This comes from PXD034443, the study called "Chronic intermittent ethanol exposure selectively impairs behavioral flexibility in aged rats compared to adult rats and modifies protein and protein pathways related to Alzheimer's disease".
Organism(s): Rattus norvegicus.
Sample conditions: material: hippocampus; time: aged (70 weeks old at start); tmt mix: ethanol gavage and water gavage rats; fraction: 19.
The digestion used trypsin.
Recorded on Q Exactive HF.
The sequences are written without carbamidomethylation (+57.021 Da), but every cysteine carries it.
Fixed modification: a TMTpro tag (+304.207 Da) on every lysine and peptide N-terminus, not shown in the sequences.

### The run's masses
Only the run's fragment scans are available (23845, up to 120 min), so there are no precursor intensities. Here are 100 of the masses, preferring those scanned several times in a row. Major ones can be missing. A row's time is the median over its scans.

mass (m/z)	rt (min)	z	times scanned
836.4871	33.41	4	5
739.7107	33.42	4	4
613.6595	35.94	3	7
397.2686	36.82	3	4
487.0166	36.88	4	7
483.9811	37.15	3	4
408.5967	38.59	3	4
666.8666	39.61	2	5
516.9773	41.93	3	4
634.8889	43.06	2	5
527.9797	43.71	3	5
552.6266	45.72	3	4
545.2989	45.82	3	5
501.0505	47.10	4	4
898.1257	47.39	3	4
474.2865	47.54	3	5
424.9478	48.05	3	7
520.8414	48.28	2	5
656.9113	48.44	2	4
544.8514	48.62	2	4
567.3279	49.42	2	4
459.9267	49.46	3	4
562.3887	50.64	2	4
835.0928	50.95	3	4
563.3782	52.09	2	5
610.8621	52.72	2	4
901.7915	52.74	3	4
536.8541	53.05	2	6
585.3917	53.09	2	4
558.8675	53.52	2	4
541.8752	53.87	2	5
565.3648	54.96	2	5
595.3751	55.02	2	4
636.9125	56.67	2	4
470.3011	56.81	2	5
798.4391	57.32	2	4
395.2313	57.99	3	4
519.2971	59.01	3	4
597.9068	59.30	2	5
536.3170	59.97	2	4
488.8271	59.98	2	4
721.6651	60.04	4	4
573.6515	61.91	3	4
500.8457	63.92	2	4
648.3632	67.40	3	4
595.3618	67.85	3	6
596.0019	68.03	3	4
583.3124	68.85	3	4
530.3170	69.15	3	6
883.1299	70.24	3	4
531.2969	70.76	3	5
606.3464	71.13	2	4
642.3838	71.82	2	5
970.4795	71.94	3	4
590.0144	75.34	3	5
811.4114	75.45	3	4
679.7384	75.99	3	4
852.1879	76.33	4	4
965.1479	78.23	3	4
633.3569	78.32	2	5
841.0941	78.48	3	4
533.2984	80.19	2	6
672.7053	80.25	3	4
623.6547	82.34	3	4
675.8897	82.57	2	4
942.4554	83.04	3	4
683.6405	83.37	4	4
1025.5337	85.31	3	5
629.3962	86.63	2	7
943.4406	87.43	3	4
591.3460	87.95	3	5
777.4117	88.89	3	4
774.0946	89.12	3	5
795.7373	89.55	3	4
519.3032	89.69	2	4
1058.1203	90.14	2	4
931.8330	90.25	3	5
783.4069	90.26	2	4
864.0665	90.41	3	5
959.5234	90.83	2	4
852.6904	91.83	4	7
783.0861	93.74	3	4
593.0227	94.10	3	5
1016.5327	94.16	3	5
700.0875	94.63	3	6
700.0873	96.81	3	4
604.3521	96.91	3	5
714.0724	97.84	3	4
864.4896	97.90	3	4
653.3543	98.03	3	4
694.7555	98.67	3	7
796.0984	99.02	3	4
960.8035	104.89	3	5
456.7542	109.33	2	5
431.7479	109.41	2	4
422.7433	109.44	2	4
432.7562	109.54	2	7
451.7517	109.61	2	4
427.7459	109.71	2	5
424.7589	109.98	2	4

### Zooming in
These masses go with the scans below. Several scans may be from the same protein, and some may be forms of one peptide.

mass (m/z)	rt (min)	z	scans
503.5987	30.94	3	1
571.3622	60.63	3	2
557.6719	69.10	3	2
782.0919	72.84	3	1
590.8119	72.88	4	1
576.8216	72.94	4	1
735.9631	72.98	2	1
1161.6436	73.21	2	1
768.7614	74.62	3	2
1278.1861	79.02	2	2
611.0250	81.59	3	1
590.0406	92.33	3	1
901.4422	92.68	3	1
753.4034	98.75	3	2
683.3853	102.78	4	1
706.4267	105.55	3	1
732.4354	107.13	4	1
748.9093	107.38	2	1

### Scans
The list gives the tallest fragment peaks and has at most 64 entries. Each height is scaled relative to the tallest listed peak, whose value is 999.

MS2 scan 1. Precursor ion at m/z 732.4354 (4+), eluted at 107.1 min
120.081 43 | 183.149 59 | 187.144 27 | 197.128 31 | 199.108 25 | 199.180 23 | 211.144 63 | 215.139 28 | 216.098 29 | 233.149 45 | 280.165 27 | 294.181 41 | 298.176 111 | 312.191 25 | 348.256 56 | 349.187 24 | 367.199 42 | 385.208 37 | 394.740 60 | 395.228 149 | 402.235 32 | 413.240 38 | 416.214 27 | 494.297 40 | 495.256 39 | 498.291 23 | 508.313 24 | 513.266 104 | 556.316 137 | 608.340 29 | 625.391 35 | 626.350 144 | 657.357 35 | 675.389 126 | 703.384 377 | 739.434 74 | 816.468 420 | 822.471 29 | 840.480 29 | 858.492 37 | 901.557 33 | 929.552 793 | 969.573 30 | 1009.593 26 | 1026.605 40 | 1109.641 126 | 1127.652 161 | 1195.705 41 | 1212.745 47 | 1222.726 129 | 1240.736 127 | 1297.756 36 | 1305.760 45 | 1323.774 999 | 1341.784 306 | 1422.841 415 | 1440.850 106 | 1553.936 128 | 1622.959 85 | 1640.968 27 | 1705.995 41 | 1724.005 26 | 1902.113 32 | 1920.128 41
Labelled peaks: y2 233.149; y8 858.492; b2 556.316; b3 703.384; b4 816.468; b5 929.552; b6 1026.605; b7 1127.652; b8 1240.736; b9 1341.784; b10 1440.850; b11 1553.936; b12 1640.968; y2-H2O 215.139; y8-H2O 840.480; b7-H2O 1109.641; b8-H2O 1222.726; b9-H2O 1323.774; b10-H2O 1422.841; b12-H2O 1622.959; b13-H2O 1724.005; b15-H2O^2 969.573; a3 675.389; a5 901.557; a8 1212.745; internal LP-CO 183.149; internal PT 199.108; internal LP 211.144; internal SQ 216.098; internal PLS-H2O 280.165; internal LPT-H2O 294.181; internal PLS 298.176; internal LPT 312.191; internal PLSS 385.208; internal PTLT 413.240; internal LSSQ 416.214; internal PLSSQ 513.266; internal PTLTVL 625.391; internal PLSSQL 626.350; F immonium 120.081
Ranked matches:
1) HNFILPTLTVLSTLTLPLSSQLIT, 99%
From: NADH-ubiquinone oxidoreductase chain 2 (Mt-nd2, P11662)

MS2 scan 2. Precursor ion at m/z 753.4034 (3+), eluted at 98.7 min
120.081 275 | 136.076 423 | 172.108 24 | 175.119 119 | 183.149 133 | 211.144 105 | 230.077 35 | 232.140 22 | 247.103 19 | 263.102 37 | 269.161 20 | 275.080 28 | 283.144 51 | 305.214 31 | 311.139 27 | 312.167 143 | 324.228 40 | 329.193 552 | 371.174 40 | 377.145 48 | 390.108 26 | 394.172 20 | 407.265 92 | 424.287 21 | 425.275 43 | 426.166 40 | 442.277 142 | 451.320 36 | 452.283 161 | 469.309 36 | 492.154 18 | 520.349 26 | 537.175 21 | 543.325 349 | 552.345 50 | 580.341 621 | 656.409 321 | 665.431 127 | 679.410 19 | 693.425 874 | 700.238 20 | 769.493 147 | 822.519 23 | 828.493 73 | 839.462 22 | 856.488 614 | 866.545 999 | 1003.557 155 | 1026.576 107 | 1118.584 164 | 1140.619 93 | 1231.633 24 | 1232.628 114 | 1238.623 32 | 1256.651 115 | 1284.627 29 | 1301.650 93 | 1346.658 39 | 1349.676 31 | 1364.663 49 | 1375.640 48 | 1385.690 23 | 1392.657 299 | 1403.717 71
Labelled peaks: y1 175.119; y2 232.140; y3 329.193; y4 442.277; y5 543.325; y6 656.409; y7 769.493; y8 866.545; y9 1026.576; y10 1140.619; b1 452.283; b2 580.341; b3 693.425; b4 856.488; b5 1003.557; b6 1118.584; b7 1232.628; b8 1392.657; y3-NH3 312.167; y11-NH3 1238.623; y12-NH3 1385.690; b4-NH3 839.462; b8-NH3 1375.640; a1 424.287; a2 552.345; a3 665.431; a4 828.493; a8 1364.663; internal PL-CO 183.149; internal PL 211.144; internal DN 230.077; internal FD 263.102; internal NC 275.080; internal YF-CO 283.144; internal YF 311.139; internal PLL 324.228; internal CPL 371.174; internal FDN 377.145; internal DNC 390.108; internal PLLT 425.275; internal YFD 426.166; internal FDNC 537.175; F immonium 120.081; Y immonium 136.076; whole tag 305.214
Ranked matches:
1) FQIYFDNCPLLTIPGR, 99%
From: RNA helicase (Dhx15, D3ZD97)

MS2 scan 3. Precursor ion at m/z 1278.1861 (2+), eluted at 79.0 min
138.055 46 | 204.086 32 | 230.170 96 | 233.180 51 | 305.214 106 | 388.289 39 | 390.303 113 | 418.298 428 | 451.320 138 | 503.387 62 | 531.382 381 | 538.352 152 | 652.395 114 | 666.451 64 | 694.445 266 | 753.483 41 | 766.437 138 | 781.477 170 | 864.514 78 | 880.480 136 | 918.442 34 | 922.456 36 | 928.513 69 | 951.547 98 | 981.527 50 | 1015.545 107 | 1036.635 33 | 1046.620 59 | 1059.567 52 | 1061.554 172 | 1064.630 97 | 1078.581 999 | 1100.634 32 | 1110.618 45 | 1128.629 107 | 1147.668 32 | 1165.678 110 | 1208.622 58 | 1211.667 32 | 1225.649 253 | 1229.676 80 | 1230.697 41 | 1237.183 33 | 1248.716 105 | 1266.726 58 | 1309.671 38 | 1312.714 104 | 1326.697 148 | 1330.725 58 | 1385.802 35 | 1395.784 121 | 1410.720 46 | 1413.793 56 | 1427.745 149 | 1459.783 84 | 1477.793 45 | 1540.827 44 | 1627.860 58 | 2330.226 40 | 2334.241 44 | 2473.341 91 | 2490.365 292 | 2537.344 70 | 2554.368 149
Labelled peaks: y1 451.320; y2 538.352; y3 652.395; y4 766.437; y5 880.480; y6 981.527; y7 1078.581; y8 1225.649; y9 1326.697; y10 1427.745; y11 1540.827; y12 1627.860; b1 418.298; b2 531.382; b3 694.445; b4 781.477; b5 928.513; b6 1015.545; b7 1128.629; b8 1229.676; b9 1330.725; b10 1477.793; y7-NH3 1061.554; y8-NH3 1208.622; y9-NH3 1309.671; y10-NH3 1410.720; y14-H2O^2 922.456; b5-CH4SO 864.514; b6-CH4SO 951.547; b7-CH4SO 1064.630; b7-H2O 1110.618; b8-CH4SO 1165.678; b8-H2O 1211.667; b9-CH4SO 1266.726; b9-H2O 1312.714; b10-CH4SO 1413.793; b10-H2O 1459.783; a1 390.303; a2 503.387; a3 666.451; a4 753.483; a7 1100.634; whole tag 305.214
Ranked matches:
1) LIYSM(ox)SLTTFPTNNNSK, 99%
From: a variant or close relative of NADH-ubiquinone oxidoreductase chain 2 (Mt-nd2, P11662)

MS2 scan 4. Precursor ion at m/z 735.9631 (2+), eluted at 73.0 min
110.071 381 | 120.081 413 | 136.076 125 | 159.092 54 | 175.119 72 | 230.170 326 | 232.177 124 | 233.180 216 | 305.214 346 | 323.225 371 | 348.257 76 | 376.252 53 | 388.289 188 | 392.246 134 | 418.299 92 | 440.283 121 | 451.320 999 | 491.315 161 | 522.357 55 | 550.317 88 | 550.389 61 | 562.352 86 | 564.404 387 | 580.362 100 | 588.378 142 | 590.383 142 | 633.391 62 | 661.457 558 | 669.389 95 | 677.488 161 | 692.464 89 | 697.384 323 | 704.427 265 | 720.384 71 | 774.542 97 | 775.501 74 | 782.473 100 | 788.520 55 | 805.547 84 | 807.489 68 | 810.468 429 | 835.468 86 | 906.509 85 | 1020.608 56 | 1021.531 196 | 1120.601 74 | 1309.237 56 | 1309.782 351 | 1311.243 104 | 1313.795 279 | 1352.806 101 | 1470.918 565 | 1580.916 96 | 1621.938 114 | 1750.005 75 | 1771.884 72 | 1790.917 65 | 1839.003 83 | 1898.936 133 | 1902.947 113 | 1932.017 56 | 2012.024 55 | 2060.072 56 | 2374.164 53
Labelled peaks: y1 451.320; y2 564.404; y3 661.457; y4 774.542; b3 550.317; b4 697.384; b5 810.468; b7 1020.608; a4 669.389; a5 782.473; prec 1470.918; F immonium 120.081; whole tag 305.214
Ranked matches:
1) GSTFLPLK, 70%
2) SGTFLPLK, 5%
3) anything else, 25%
Two adjacent residues could be the other way round.
From: Platelet-derived growth factor receptor beta (Pdgfrb, Q05030), if the peptide is right

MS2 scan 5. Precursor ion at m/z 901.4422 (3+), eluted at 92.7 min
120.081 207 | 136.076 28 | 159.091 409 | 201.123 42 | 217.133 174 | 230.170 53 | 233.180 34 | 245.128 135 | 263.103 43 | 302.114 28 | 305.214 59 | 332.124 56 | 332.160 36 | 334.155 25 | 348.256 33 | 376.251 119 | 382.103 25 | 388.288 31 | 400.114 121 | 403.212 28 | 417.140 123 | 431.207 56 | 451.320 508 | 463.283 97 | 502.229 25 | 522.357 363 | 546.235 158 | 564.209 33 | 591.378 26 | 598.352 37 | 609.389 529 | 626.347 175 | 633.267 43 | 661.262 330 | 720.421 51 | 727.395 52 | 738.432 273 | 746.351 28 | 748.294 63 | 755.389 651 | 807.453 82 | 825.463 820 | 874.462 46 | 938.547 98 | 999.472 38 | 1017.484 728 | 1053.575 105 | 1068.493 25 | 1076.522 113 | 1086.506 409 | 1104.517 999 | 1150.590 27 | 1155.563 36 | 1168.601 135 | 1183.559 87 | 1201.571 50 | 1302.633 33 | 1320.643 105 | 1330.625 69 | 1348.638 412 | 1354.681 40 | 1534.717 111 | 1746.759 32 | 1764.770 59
Labelled peaks: y1 451.320; y2 522.357; y3 609.389; y4 738.432; y5 825.463; y6 938.547; y7 1053.575; y8 1168.601; y9 1354.681; b1 376.251; b2 463.283; b3 626.347; b4 755.389; b6 1017.484; b7 1104.517; b8 1201.571; b9 1348.638; b10 1534.717; b12 1764.770; y3-H2O 591.378; y4-H2O 720.421; y5-H2O 807.453; y8-H2O 1150.590; b6-H2O 999.472; b7-H2O 1086.506; b8-H2O 1183.559; b9-H2O 1330.625; b12-H2O 1746.759; a1 348.256; a3 598.352; a4 727.395; a7 1076.522; a9 1320.643; internal IS 201.123; internal PF-CO 217.133; internal PF 245.128; internal FD 263.103; internal WD 302.114; internal SPF 332.160; internal FW 334.155; internal WDD 417.140; internal PFW 431.207; internal PFWD 546.235; internal FWDD 564.209; internal PFWDD 661.262; F immonium 120.081; Y immonium 136.076; W immonium 159.091; whole tag 305.214
Ranked matches:
1) ASYEFDSPFWDDISESAK, 99%
From: Calcium/calmodulin-dependent protein kinase type 1B (Pnck, O70150)

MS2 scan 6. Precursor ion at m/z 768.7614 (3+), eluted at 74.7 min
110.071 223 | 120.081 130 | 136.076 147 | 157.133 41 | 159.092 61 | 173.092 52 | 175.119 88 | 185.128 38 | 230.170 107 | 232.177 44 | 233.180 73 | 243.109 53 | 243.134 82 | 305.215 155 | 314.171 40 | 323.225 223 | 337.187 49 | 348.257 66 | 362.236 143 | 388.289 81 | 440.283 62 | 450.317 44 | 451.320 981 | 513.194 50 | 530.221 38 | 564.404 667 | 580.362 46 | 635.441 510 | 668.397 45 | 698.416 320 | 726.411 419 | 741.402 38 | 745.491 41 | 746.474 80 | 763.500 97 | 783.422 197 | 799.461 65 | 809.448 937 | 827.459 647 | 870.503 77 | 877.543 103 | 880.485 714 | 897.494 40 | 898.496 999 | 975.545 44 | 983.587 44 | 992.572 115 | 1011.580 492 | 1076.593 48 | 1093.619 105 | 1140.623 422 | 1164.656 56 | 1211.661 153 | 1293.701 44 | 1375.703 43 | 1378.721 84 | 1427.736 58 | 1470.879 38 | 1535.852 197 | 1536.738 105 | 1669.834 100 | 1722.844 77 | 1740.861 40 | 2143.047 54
Labelled peaks: y1 451.320; y2 564.404; y3 635.441; y4 763.500; y5 877.543; y6 992.572; y7 1093.619; y8 1164.656; y9 1293.701; b1 362.236; b5 726.411; b6 827.459; b7 898.496; b8 1011.580; b9 1140.623; b10 1211.661; b12 1427.736; b14 1669.834; b15 1740.861; y4-H2O 745.491; y4-NH3 746.474; y6-NH3 975.545; y7-NH3 1076.593; b6-H2O 809.448; b7-H2O 880.485; a5 698.416; a6 799.461; a7 870.503; a8 983.587; internal AL-CO 157.133; internal TA 173.092; internal AL 185.128; internal NQ 243.109; internal LE 243.134; internal ALE 314.171; whole tag 305.215
Ranked matches:
1) GPD(-h2o)GLTALEATDNQAIK, 85%
2) anything else, 15%
From: Myotrophin (Mtpn, P62775)

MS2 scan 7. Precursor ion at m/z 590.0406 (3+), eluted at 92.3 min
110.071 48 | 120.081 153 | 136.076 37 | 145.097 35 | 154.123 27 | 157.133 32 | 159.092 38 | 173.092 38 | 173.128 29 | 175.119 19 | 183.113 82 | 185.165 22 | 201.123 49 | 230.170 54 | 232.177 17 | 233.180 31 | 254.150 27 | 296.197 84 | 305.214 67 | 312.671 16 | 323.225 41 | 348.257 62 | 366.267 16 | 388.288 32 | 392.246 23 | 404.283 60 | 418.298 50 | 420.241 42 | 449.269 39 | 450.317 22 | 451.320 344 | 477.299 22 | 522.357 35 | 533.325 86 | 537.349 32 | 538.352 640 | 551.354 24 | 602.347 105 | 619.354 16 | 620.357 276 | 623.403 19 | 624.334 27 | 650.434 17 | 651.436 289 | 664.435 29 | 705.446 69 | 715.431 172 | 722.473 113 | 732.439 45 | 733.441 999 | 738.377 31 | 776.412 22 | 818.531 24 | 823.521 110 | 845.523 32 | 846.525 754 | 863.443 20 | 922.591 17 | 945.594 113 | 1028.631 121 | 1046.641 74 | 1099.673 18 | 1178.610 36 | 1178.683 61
Labelled peaks: y1 451.320; y2 538.352; y3 651.436; y4 722.473; y5 823.521; y6 922.591; b1 404.283; b2 533.325; b3 620.357; b4 733.441; b5 846.525; b6 945.594; b7 1046.641; y4-NH3 705.446; b3-H2O 602.347; b4-H2O 715.431; b7-H2O 1028.631; b8-H2O 1099.673; a5 818.531; internal TA-CO 145.097; internal TA 173.092; internal SL-CO 173.128; internal SL-H2O 183.113; internal SL 201.123; whole tag 305.214
Ranked matches:
1) VESLLVTAISK, 99%
From: RNA helicase (Dhx15, D3ZD97)

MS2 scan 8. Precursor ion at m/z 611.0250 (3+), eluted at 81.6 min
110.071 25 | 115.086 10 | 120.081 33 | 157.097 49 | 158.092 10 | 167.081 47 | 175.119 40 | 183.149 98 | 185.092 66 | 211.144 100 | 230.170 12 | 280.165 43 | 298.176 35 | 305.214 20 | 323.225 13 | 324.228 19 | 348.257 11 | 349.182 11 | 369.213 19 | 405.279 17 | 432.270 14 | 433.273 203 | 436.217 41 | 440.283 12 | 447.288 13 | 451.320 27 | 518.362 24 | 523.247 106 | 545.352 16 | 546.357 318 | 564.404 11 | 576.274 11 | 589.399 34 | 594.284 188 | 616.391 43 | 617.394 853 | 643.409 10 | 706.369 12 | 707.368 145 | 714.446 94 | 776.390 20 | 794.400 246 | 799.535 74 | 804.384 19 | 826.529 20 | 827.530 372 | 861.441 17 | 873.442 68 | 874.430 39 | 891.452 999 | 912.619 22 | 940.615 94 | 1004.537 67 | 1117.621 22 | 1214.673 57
Labelled peaks: y1 175.119; y3 349.182; y4 436.217; y5 523.247; y6 594.284; y7 707.368; y8 794.400; y9 891.452; y10 1004.537; y11 1117.621; y12 1214.673; b1 433.273; b2 546.357; b3 617.394; b4 714.446; b5 827.530; b6 940.615; y1-NH3 158.092; y6-H2O 576.274; y8-H2O 776.390; y9-H2O 873.442; y9-NH3 874.430; a1 405.279; a2 518.362; a3 589.399; a5 799.535; a6 912.619; internal PS-CO 157.097; internal PS-H2O 167.081; internal PL-CO 183.149; internal PS 185.092; internal PL 211.144; internal LPS-H2O 280.165; internal LPS 298.176; internal PLL 324.228; internal PSLA 369.213; whole tag 305.214
Ranked matches:
1) QLAPLLPSLASSSSR, 99%
From: Heterogeneous nuclear ribonucleoprotein D-like (Hnrnpdl, A0A0G2KAZ7)

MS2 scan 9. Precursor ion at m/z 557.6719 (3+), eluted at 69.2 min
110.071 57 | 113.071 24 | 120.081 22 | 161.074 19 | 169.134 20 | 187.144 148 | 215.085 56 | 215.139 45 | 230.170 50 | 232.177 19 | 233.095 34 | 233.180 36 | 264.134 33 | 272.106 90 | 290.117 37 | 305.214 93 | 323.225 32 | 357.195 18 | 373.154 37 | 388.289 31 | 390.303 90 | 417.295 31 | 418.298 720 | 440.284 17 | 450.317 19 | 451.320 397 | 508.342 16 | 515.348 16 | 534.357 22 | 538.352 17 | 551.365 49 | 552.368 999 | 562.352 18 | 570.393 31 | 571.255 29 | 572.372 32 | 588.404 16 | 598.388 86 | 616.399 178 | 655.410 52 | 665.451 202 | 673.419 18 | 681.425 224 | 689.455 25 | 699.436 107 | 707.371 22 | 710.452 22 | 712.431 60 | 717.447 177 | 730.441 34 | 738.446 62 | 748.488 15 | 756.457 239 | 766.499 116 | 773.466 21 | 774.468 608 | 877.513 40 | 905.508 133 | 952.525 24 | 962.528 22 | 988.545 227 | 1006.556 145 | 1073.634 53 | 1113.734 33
Labelled peaks: y1 451.320; y2 552.368; y3 665.451; y4 766.499; b1 418.298; b2 515.348; b3 616.399; b4 717.447; b5 774.468; b6 905.508; b7 1006.556; y2-H2O 534.357; y4-H2O 748.488; b3-H2O 598.388; b4-H2O 699.436; b5-H2O 756.457; b7-H2O 988.545; a1 390.303; a3 588.404; a4 689.455; a6 877.513; internal TI-CO 187.144; internal MT-H2O 215.085; internal TI 215.139; internal MT 233.095; internal TGM-H2O 272.106; internal TGM 290.117; whole tag 305.214
Ranked matches:
1) LPTTGMTITK, 99%
From: Rho guanine nucleotide exchange factor 7 (Arhgef7, O55043)

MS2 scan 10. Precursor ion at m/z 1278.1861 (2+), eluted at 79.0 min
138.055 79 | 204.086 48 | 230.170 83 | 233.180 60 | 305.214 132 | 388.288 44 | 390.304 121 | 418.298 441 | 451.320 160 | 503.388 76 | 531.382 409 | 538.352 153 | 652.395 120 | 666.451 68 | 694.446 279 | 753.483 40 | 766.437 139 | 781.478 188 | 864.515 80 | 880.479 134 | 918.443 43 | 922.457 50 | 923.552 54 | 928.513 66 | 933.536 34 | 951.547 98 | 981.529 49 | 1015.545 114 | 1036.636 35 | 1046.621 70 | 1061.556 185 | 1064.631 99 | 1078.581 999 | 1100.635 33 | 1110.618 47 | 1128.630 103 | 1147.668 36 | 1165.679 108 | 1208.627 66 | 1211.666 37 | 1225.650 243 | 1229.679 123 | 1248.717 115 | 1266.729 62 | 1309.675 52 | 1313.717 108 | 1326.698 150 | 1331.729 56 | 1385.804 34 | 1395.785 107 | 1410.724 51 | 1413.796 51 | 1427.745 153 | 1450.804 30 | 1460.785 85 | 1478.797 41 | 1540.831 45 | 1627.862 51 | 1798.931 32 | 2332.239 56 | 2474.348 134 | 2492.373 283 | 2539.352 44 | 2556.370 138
Same precursor as scan 3 and at about the same time. The peaks in common include scan 3's y5, y6, y7, y8, y9, y10, y11 and y12.
Labelled peaks: y1 451.320; y2 538.352; y3 652.395; y4 766.437; y5 880.479; y6 981.529; y7 1078.581; y8 1225.650; y9 1326.698; y10 1427.745; y11 1540.831; y12 1627.862; b1 418.298; b2 531.382; b3 694.446; b4 781.478; b5 928.513; b6 1015.545; b7 1128.630; b8 1229.679; y7-NH3 1061.556; y8-NH3 1208.627; y9-NH3 1309.675; y10-NH3 1410.724; y14-H2O^2 922.457; b5-CH4SO 864.515; b6-CH4SO 951.547; b7-CH4SO 1064.631; b7-H2O 1110.618; b8-CH4SO 1165.679; b8-H2O 1211.666; b9-CH4SO 1266.729; b10-CH4SO 1413.796; a1 390.304; a2 503.388; a3 666.451; a4 753.483; a7 1100.635; whole tag 305.214
Ranked matches:
1) LIYSM(ox)SLTTFPTNNNSK, 99%
From: a variant or close relative of NADH-ubiquinone oxidoreductase chain 2 (Mt-nd2, P11662)

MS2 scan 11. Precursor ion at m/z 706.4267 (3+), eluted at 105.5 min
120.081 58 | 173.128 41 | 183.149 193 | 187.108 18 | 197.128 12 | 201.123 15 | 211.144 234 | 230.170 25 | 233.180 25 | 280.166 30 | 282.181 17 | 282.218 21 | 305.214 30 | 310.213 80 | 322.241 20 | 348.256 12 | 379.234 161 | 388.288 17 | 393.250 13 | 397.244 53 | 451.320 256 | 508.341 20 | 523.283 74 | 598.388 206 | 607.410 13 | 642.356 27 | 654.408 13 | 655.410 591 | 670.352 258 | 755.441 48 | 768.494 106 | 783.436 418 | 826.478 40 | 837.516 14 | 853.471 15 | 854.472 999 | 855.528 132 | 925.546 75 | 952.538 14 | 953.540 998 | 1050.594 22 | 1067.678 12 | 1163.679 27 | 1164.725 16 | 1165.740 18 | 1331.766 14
Labelled peaks: y1 451.320; y2 598.388; y3 655.410; y4 768.494; y5 855.528; y7 1067.678; y8 1164.725; b1 523.283; b2 670.352; b3 783.436; b4 854.472; b5 953.540; b6 1050.594; b7 1163.679; y5-H2O 837.516; b9-H2O 1331.766; a2 642.356; a3 755.441; a4 826.478; a5 925.546; internal SL-CO 173.128; internal PL-CO 183.149; internal VS 187.108; internal VP 197.128; internal SL 201.123; internal PL 211.144; internal VPL 310.213; internal PLVS 397.244; F immonium 120.081; whole tag 305.214
Ranked matches:
1) W(diox)FLAVPLVSLGFK, 90%
From: NADH dehydrogenase [ubiquinone] 1 alpha subcomplex subunit 9, mitochondrial (Ndufa9, Q5BK63)

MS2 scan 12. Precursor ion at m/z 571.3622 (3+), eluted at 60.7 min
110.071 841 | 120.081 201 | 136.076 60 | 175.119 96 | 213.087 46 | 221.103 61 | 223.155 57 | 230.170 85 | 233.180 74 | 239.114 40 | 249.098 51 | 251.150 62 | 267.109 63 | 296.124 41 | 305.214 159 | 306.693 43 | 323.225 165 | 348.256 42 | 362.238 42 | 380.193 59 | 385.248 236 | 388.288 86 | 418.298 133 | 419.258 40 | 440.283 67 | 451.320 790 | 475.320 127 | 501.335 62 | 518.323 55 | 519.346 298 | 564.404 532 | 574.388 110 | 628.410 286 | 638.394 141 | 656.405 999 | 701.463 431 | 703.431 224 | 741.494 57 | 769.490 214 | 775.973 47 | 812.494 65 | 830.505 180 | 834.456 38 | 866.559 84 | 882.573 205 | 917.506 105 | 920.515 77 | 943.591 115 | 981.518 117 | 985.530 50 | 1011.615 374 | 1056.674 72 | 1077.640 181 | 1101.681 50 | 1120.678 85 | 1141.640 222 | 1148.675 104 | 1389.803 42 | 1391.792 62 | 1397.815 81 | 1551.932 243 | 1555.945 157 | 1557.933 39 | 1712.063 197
Labelled peaks: y1 451.320; y2 564.404; y3 701.463; y4 830.505; y5 943.591; y6 1056.674; b1 418.298; b2 519.346; b3 656.405; b4 769.490; b4^2 385.248; b5 882.573; b6 1011.615; b7 1148.675; y4-H2O 812.494; b2-H2O 501.335; b3-H2O 638.394; a3 628.410; a4 741.494; a7 1120.678; prec 1712.063; internal TH-H2O 221.103; internal HL-CO 223.155; internal TH 239.114; internal EH-H2O 249.098; internal HL 251.150; internal EH 267.109; internal IEH 380.193; H immonium 110.071; whole tag 305.214
Ranked matches:
1) LTHLIEHLK, 99%
From: Pericentriolar material 1 (Pcm1, A0A8I5ZUW5)

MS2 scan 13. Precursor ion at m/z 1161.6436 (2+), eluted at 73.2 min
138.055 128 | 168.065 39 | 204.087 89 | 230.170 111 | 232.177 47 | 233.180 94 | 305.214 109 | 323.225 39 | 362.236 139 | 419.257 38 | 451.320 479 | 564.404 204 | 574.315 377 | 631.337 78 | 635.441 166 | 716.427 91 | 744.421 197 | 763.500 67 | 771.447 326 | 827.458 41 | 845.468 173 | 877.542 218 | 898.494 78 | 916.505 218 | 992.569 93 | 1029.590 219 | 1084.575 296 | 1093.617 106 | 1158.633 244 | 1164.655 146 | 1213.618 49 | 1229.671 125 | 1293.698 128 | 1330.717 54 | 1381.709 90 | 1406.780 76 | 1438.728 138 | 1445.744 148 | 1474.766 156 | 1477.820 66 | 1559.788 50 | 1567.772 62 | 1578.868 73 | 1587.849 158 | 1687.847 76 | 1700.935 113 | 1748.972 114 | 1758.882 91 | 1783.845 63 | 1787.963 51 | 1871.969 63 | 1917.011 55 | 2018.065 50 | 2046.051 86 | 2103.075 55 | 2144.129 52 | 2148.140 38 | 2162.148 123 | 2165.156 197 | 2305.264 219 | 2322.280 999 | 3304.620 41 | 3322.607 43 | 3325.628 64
Relative to scan 6, the neutral mass is about 18.01 Da heavier. Recurring here: that scan's y2, y3, y4, y5, y6, y7, y8 and y9. Moved by the same mass: scan 6's b5 to 744.421, b6 to 845.468, b7 to 916.505, b8 to 1029.590, b9 to 1158.633.
Labelled peaks: y1 451.320; y2 564.404; y3 635.441; y4 763.500; y5 877.542; y6 992.569; y7 1093.617; y8 1164.655; y9 1293.698; y10 1406.780; y11 1477.820; y12 1578.868; y14 1748.972; b1 362.236; b3 574.315; b4 631.337; b5 744.421; b6 845.468; b7 916.505; b8 1029.590; b9 1158.633; b10 1229.671; b11 1330.717; b12 1445.744; b13 1559.788; b14 1687.847; b15 1758.882; b16 1871.969; b6-H2O 827.458; b7-H2O 898.494; a5 716.427; prec 2322.280; whole tag 305.214
Ranked matches:
1) GPDGLTALEATDNQAIK, 99%
From: Myotrophin (Mtpn, P62775)

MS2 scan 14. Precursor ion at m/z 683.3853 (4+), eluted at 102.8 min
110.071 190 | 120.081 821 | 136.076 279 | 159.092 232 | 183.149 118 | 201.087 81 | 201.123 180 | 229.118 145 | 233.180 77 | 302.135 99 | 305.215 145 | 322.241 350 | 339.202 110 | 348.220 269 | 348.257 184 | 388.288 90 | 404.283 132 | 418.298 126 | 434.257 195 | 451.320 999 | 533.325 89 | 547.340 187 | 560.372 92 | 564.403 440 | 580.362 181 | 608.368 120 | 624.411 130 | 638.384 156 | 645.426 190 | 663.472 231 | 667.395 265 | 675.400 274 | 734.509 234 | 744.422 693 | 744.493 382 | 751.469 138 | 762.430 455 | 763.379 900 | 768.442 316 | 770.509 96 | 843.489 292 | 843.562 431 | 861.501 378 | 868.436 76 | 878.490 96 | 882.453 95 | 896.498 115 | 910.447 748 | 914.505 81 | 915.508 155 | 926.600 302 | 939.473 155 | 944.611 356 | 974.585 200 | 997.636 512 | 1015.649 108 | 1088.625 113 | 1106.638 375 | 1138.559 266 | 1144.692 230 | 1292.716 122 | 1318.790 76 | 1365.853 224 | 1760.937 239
Labelled peaks: y1 451.320; y2 580.362; y3 667.395; y4 768.442; y5 896.498; y7 1106.638; y8 1292.716; b1 434.257; b2 547.340; b3 675.400; b4 762.430; b5 861.501; b6 974.585; y5-H2O 878.490; y7-H2O 1088.625; b4-H2O 744.422; b5-H2O 843.489; internal PLQ 339.202; Y immonium 136.076; W immonium 159.092; whole tag 305.215
Ranked matches:
1) ELQSVLSTYLWPLQTSEK, 99%
From: Rho guanine nucleotide exchange factor 7 (Arhgef7, O55043)
Probable second peptide in the scan: IVQVVTAEAVAVLK (3+), giving y2 564.403; b3 645.426; y3 663.472; y4 734.509; b4 744.493; b5 843.562; b6 944.611; b7 1015.649; b8 1144.692

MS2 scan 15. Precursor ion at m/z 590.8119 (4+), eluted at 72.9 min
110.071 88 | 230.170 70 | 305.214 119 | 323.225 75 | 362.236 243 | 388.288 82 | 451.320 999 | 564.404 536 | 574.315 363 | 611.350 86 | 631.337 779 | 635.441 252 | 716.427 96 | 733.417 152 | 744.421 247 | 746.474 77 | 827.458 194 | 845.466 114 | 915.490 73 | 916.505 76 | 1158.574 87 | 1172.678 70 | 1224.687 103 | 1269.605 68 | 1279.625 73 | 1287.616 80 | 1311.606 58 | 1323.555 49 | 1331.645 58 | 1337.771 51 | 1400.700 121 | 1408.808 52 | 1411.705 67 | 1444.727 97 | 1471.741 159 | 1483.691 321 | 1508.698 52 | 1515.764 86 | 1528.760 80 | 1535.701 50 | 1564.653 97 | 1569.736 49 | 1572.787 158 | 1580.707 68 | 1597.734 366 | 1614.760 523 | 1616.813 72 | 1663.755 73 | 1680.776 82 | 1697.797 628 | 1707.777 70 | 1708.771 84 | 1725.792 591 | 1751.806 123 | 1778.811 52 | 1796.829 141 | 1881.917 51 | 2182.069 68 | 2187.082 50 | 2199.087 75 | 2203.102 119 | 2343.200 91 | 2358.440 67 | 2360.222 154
Relative to scan 13, the neutral mass is about 37.95 Da heavier. The peaks in common include that scan's b3, b4, b5, b6, b7, y1, y2 and y3. Moved by the same mass: scan 13's b12 to 1483.691, b13 to 1597.734, b14 to 1725.792, b15 to 1796.829, y9 to 1331.645.
Labelled peaks: y1 451.320; y2 564.404; y3 635.441; y9 1331.645; y10 1444.727; y11 1515.764; y12 1616.813; b1 362.236; b3 574.315; b4 631.337; b5 744.421; b6 845.466; b7 916.505; b12 1483.691; b13 1597.734; b14 1725.792; b15 1796.829; y4-NH3 746.474; b6-H2O 827.458; b13-NH3 1580.707; b14-H2O 1707.777; b14-NH3 1708.771; b15-H2O 1778.811; a5 716.427; a13 1569.736; a14 1697.797; prec 2360.222; whole tag 305.214
Ranked matches:
1) GPDGLTALEATDNQAIK + a calcium ion in place of two protons (+37.947 Da) (site open), 90%
From: Myotrophin (Mtpn, P62775)

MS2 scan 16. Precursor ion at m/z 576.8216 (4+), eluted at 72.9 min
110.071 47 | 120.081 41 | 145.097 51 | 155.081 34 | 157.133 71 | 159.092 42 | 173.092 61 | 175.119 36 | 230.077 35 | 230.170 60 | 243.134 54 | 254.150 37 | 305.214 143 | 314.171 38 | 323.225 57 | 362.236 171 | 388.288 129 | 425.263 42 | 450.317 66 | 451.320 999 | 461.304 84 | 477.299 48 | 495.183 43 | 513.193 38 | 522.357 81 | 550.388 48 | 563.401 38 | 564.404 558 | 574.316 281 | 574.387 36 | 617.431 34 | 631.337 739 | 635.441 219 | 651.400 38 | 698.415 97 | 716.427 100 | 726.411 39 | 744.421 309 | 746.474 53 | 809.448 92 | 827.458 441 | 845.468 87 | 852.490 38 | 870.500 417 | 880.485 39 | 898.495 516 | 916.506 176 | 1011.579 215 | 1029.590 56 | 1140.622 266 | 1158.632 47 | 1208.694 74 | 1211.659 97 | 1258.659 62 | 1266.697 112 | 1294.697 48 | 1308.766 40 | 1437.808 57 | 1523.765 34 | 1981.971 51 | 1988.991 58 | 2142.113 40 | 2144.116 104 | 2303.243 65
Labelled peaks: y1 451.320; y2 564.404; y3 635.441; b1 362.236; b3 574.316; b4 631.337; b5 744.421; b6 827.458; b7 898.495; b8 1011.579; b9 1140.622; b10 1211.659; y3-H2O 617.431; y4-NH3 746.474; b5-H2O 726.411; b6-H2O 809.448; b7-H2O 880.485; b11-H2O 1294.697; b13-H2O 1523.765; a5 716.427; a7 870.500; internal AT-CO 145.097; internal T(-h2o)A 155.081; internal AT 173.092; internal DN 230.077; internal LE 243.134; internal GLT(-h2o) 254.150; internal ALE 314.171; whole tag 305.214
Ranked matches:
1) GPDGLT(-h2o)ALEATDNQAIK, 50%
2) GPDGLTALE(-h2o)ATDNQAIK, 25%
3) GPDGLTALEAT(-h2o)DNQAIK, 10%
4) anything else, 15%
Positional isomers that this scan does not fully resolve.
From: Myotrophin (Mtpn, P62775)

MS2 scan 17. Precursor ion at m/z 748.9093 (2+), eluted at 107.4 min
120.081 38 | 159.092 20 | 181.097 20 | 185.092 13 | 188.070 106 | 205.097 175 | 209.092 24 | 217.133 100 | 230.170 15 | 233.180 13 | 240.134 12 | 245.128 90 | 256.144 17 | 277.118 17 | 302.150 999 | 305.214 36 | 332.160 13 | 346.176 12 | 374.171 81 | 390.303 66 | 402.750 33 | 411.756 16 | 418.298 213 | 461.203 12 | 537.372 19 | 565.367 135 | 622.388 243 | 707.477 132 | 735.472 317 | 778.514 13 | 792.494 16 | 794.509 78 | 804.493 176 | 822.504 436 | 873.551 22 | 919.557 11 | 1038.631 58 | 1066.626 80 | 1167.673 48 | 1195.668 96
Labelled peaks: y1 205.097; y2 302.150; b1 418.298; b2 565.367; b3 622.388; b4 735.472; b5 822.504; b6 919.557; b7 1066.626; b8 1195.668; b5-H2O 804.493; a1 390.303; a2 537.372; a4 707.477; a5 794.509; a7 1038.631; a8 1167.673; internal SP 185.092; internal PF-CO 217.133; internal PF 245.128; internal FE 277.118; internal SPF 332.160; internal PFE 374.171; internal SPFE 461.203; F immonium 120.081; W immonium 159.092; whole tag 305.214
Ranked matches:
1) LFGLSPFEPW, 99%
From: NADH dehydrogenase [ubiquinone] 1 alpha subcomplex subunit 9, mitochondrial (Ndufa9, Q5BK63)

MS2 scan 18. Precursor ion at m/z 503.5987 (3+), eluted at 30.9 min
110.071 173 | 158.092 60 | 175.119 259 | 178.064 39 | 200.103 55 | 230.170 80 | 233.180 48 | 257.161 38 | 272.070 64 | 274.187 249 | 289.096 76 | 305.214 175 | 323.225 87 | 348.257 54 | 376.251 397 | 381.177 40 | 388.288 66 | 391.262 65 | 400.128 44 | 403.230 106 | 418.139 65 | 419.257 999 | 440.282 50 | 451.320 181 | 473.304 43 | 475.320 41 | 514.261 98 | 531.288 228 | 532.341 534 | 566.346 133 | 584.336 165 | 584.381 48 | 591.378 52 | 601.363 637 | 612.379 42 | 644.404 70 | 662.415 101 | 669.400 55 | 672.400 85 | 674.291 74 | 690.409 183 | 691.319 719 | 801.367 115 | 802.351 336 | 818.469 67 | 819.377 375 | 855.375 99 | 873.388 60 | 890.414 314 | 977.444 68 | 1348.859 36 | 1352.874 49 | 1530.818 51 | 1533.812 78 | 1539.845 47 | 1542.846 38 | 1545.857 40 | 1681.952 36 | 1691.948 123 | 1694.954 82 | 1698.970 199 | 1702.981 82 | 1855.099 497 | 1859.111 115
Labelled peaks: y1 175.119; y2 274.187; y3 403.230; y4 531.288; y5 691.319; y6 819.377; y7 890.414; y8 977.444; b1 419.257; b2 532.341; b4 690.409; b5 818.469; y1-NH3 158.092; y2-NH3 257.161; y4-NH3 514.261; y5-NH3 674.291; y6-H2O 801.367; y6-NH3 802.351; y7-NH3 873.388; b3-H2O 601.363; b4-H2O 672.400; a1 391.262; a3 591.378; a4 662.415; internal AQ 200.103; internal QC 289.096; internal CQE-H2O 400.128; internal CQE 418.139; whole tag 305.214
Ranked matches:
1) NLSAQCQEVR, 99%
From: Rho guanine nucleotide exchange factor 7 (Arhgef7, O55043)

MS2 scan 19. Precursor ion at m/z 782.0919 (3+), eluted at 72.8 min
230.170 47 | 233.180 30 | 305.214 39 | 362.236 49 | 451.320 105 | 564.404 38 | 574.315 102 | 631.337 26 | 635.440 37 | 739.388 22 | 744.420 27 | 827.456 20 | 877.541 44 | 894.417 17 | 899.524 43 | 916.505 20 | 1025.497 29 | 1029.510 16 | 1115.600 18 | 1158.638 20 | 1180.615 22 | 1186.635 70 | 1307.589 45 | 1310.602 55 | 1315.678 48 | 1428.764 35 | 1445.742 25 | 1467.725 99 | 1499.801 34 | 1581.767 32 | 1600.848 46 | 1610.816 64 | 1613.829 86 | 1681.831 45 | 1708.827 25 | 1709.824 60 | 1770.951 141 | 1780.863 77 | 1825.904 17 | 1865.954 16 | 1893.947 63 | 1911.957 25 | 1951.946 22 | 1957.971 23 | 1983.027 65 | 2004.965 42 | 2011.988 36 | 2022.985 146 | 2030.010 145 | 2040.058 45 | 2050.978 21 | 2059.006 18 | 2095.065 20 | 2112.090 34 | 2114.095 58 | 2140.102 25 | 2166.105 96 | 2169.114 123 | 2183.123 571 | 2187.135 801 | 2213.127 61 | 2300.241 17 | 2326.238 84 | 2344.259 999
Against scan 13, this peptide measures about 21.98 Da heavier. Shared peaks include that scan's b4, b5, b7, b9, y1, y2, y3 and y5. Moved by the same mass: scan 13's b12 to 1467.725, b13 to 1581.767, b14 to 1709.824, b15 to 1780.863, b16 to 1893.947.
Labelled peaks: y1 451.320; y2 564.404; y3 635.440; y5 877.541; y7 1115.600; y8 1186.635; y9 1315.678; y10 1428.764; y11 1499.801; y12 1600.848; y14 1770.951; y16 1983.027; b1 362.236; b3 574.315; b4 631.337; b5 744.420; b7 916.505; b9 1158.638; b12 1467.725; b13 1581.767; b14 1709.824; b15 1780.863; b16 1893.947; b6-H2O 827.456; a14 1681.831; a16 1865.954; prec 2344.259; whole tag 305.214
Ranked matches:
1) GPDGLTALEATDNQAIK + a sodium ion in place of a proton (+21.982 Da) (site open), 90%
From: Myotrophin (Mtpn, P62775)

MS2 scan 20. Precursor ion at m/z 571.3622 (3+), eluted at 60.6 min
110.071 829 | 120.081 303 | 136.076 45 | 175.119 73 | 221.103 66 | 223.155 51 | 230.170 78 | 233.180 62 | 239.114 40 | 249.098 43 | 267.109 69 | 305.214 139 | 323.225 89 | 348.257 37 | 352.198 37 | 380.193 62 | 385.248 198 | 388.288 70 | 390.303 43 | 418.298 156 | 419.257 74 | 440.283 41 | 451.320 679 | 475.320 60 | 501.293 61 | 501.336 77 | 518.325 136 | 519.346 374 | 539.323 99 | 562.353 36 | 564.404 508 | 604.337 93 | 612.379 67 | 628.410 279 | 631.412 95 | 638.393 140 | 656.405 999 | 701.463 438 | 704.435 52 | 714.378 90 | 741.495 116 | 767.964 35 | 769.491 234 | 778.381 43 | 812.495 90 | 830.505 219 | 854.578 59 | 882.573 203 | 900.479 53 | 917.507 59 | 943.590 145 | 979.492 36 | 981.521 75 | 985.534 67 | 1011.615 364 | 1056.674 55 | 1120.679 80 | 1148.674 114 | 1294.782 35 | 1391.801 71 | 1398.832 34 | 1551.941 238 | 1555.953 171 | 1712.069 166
The same precursor as scan 12 and at about the same time. Shared peaks include that scan's b6, b7, y1, y2, y3, y4, y5 and y6.
Labelled peaks: y1 451.320; y2 564.404; y3 701.463; y4 830.505; y5 943.590; y6 1056.674; y8 1294.782; b1 418.298; b2 519.346; b3 656.405; b4 769.491; b4^2 385.248; b5 882.573; b6 1011.615; b7 1148.674; y4-H2O 812.495; b2-H2O 501.336; b3-H2O 638.393; a1 390.303; a3 628.410; a4 741.495; a5 854.578; a7 1120.679; prec 1712.069; internal TH-H2O 221.103; internal TH 239.114; internal EH-H2O 249.098; internal EH 267.109; internal THL 352.198; internal IEH 380.193; H immonium 110.071; whole tag 305.214
Ranked matches:
1) LTHLIEHLK, 99%
From: Pericentriolar material 1 (Pcm1, A0A8I5ZUW5)

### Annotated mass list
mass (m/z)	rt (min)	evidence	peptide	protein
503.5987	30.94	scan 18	NLSAQCQEVR	Arhgef7
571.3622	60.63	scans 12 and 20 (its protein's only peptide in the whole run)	LTHLIEHLK	Pcm1 (rests on one peptide)
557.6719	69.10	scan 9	LPTTGMTITK	Arhgef7
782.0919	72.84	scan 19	GPDGLTALEATDNQAIK, carrying a sodium ion in place of a proton (+21.982 Da) at an undetermined site	Mtpn
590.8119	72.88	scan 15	GPDGLTALEATDNQAIK plus a calcium ion in place of two protons (+37.947 Da), site not determined	Mtpn
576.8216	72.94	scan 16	GPDGLT(-h2o)ALEATDNQAIK (site uncertain)	Mtpn
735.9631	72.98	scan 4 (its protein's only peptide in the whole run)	GSTFLPLK (uncertain)	Pdgfrb, if the peptide is right (rests on one peptide)
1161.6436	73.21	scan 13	GPDGLTALEATDNQAIK	Mtpn
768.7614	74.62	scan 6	GPD(-h2o)GLTALEATDNQAIK	Mtpn
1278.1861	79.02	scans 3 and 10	LIYSM(ox)SLTTFPTNNNSK	a variant or close relative of Mt-nd2
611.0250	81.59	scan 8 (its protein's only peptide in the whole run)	QLAPLLPSLASSSSR	Hnrnpdl (rests on one peptide)
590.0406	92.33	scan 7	VESLLVTAISK	Dhx15
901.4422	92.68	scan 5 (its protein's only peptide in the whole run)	ASYEFDSPFWDDISESAK	Pnck (rests on one peptide)
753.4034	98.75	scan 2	FQIYFDNCPLLTIPGR	Dhx15
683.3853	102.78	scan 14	ELQSVLSTYLWPLQTSEK	Arhgef7
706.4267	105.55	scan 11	W(diox)FLAVPLVSLGFK	Ndufa9
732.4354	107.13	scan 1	HNFILPTLTVLSTLTLPLSSQLIT	Mt-nd2
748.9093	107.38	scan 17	LFGLSPFEPW	Ndufa9

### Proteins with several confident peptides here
- Scans 1, 3 and 10: 2 peptides of NADH-ubiquinone oxidoreductase chain 2 (Mt-nd2, P11662) or of its close relatives.
- Scans 2 and 7: 2 peptides of RNA helicase (Dhx15, D3ZD97). These scans cover residues 301-316 and 454-464 of its 796 residues.
- Scans 9, 14 and 18: 3 peptides of Rho guanine nucleotide exchange factor 7 (Arhgef7, O55043). These scans cover residues 111-128, 265-274 and 348-357 of its 646 residues.
- Scans 11 and 17: 2 peptides of NADH dehydrogenase [ubiquinone] 1 alpha subcomplex subunit 9, mitochondrial (Ndufa9, Q5BK63). These scans cover residues 222-234 and 304-313 of its 377 residues.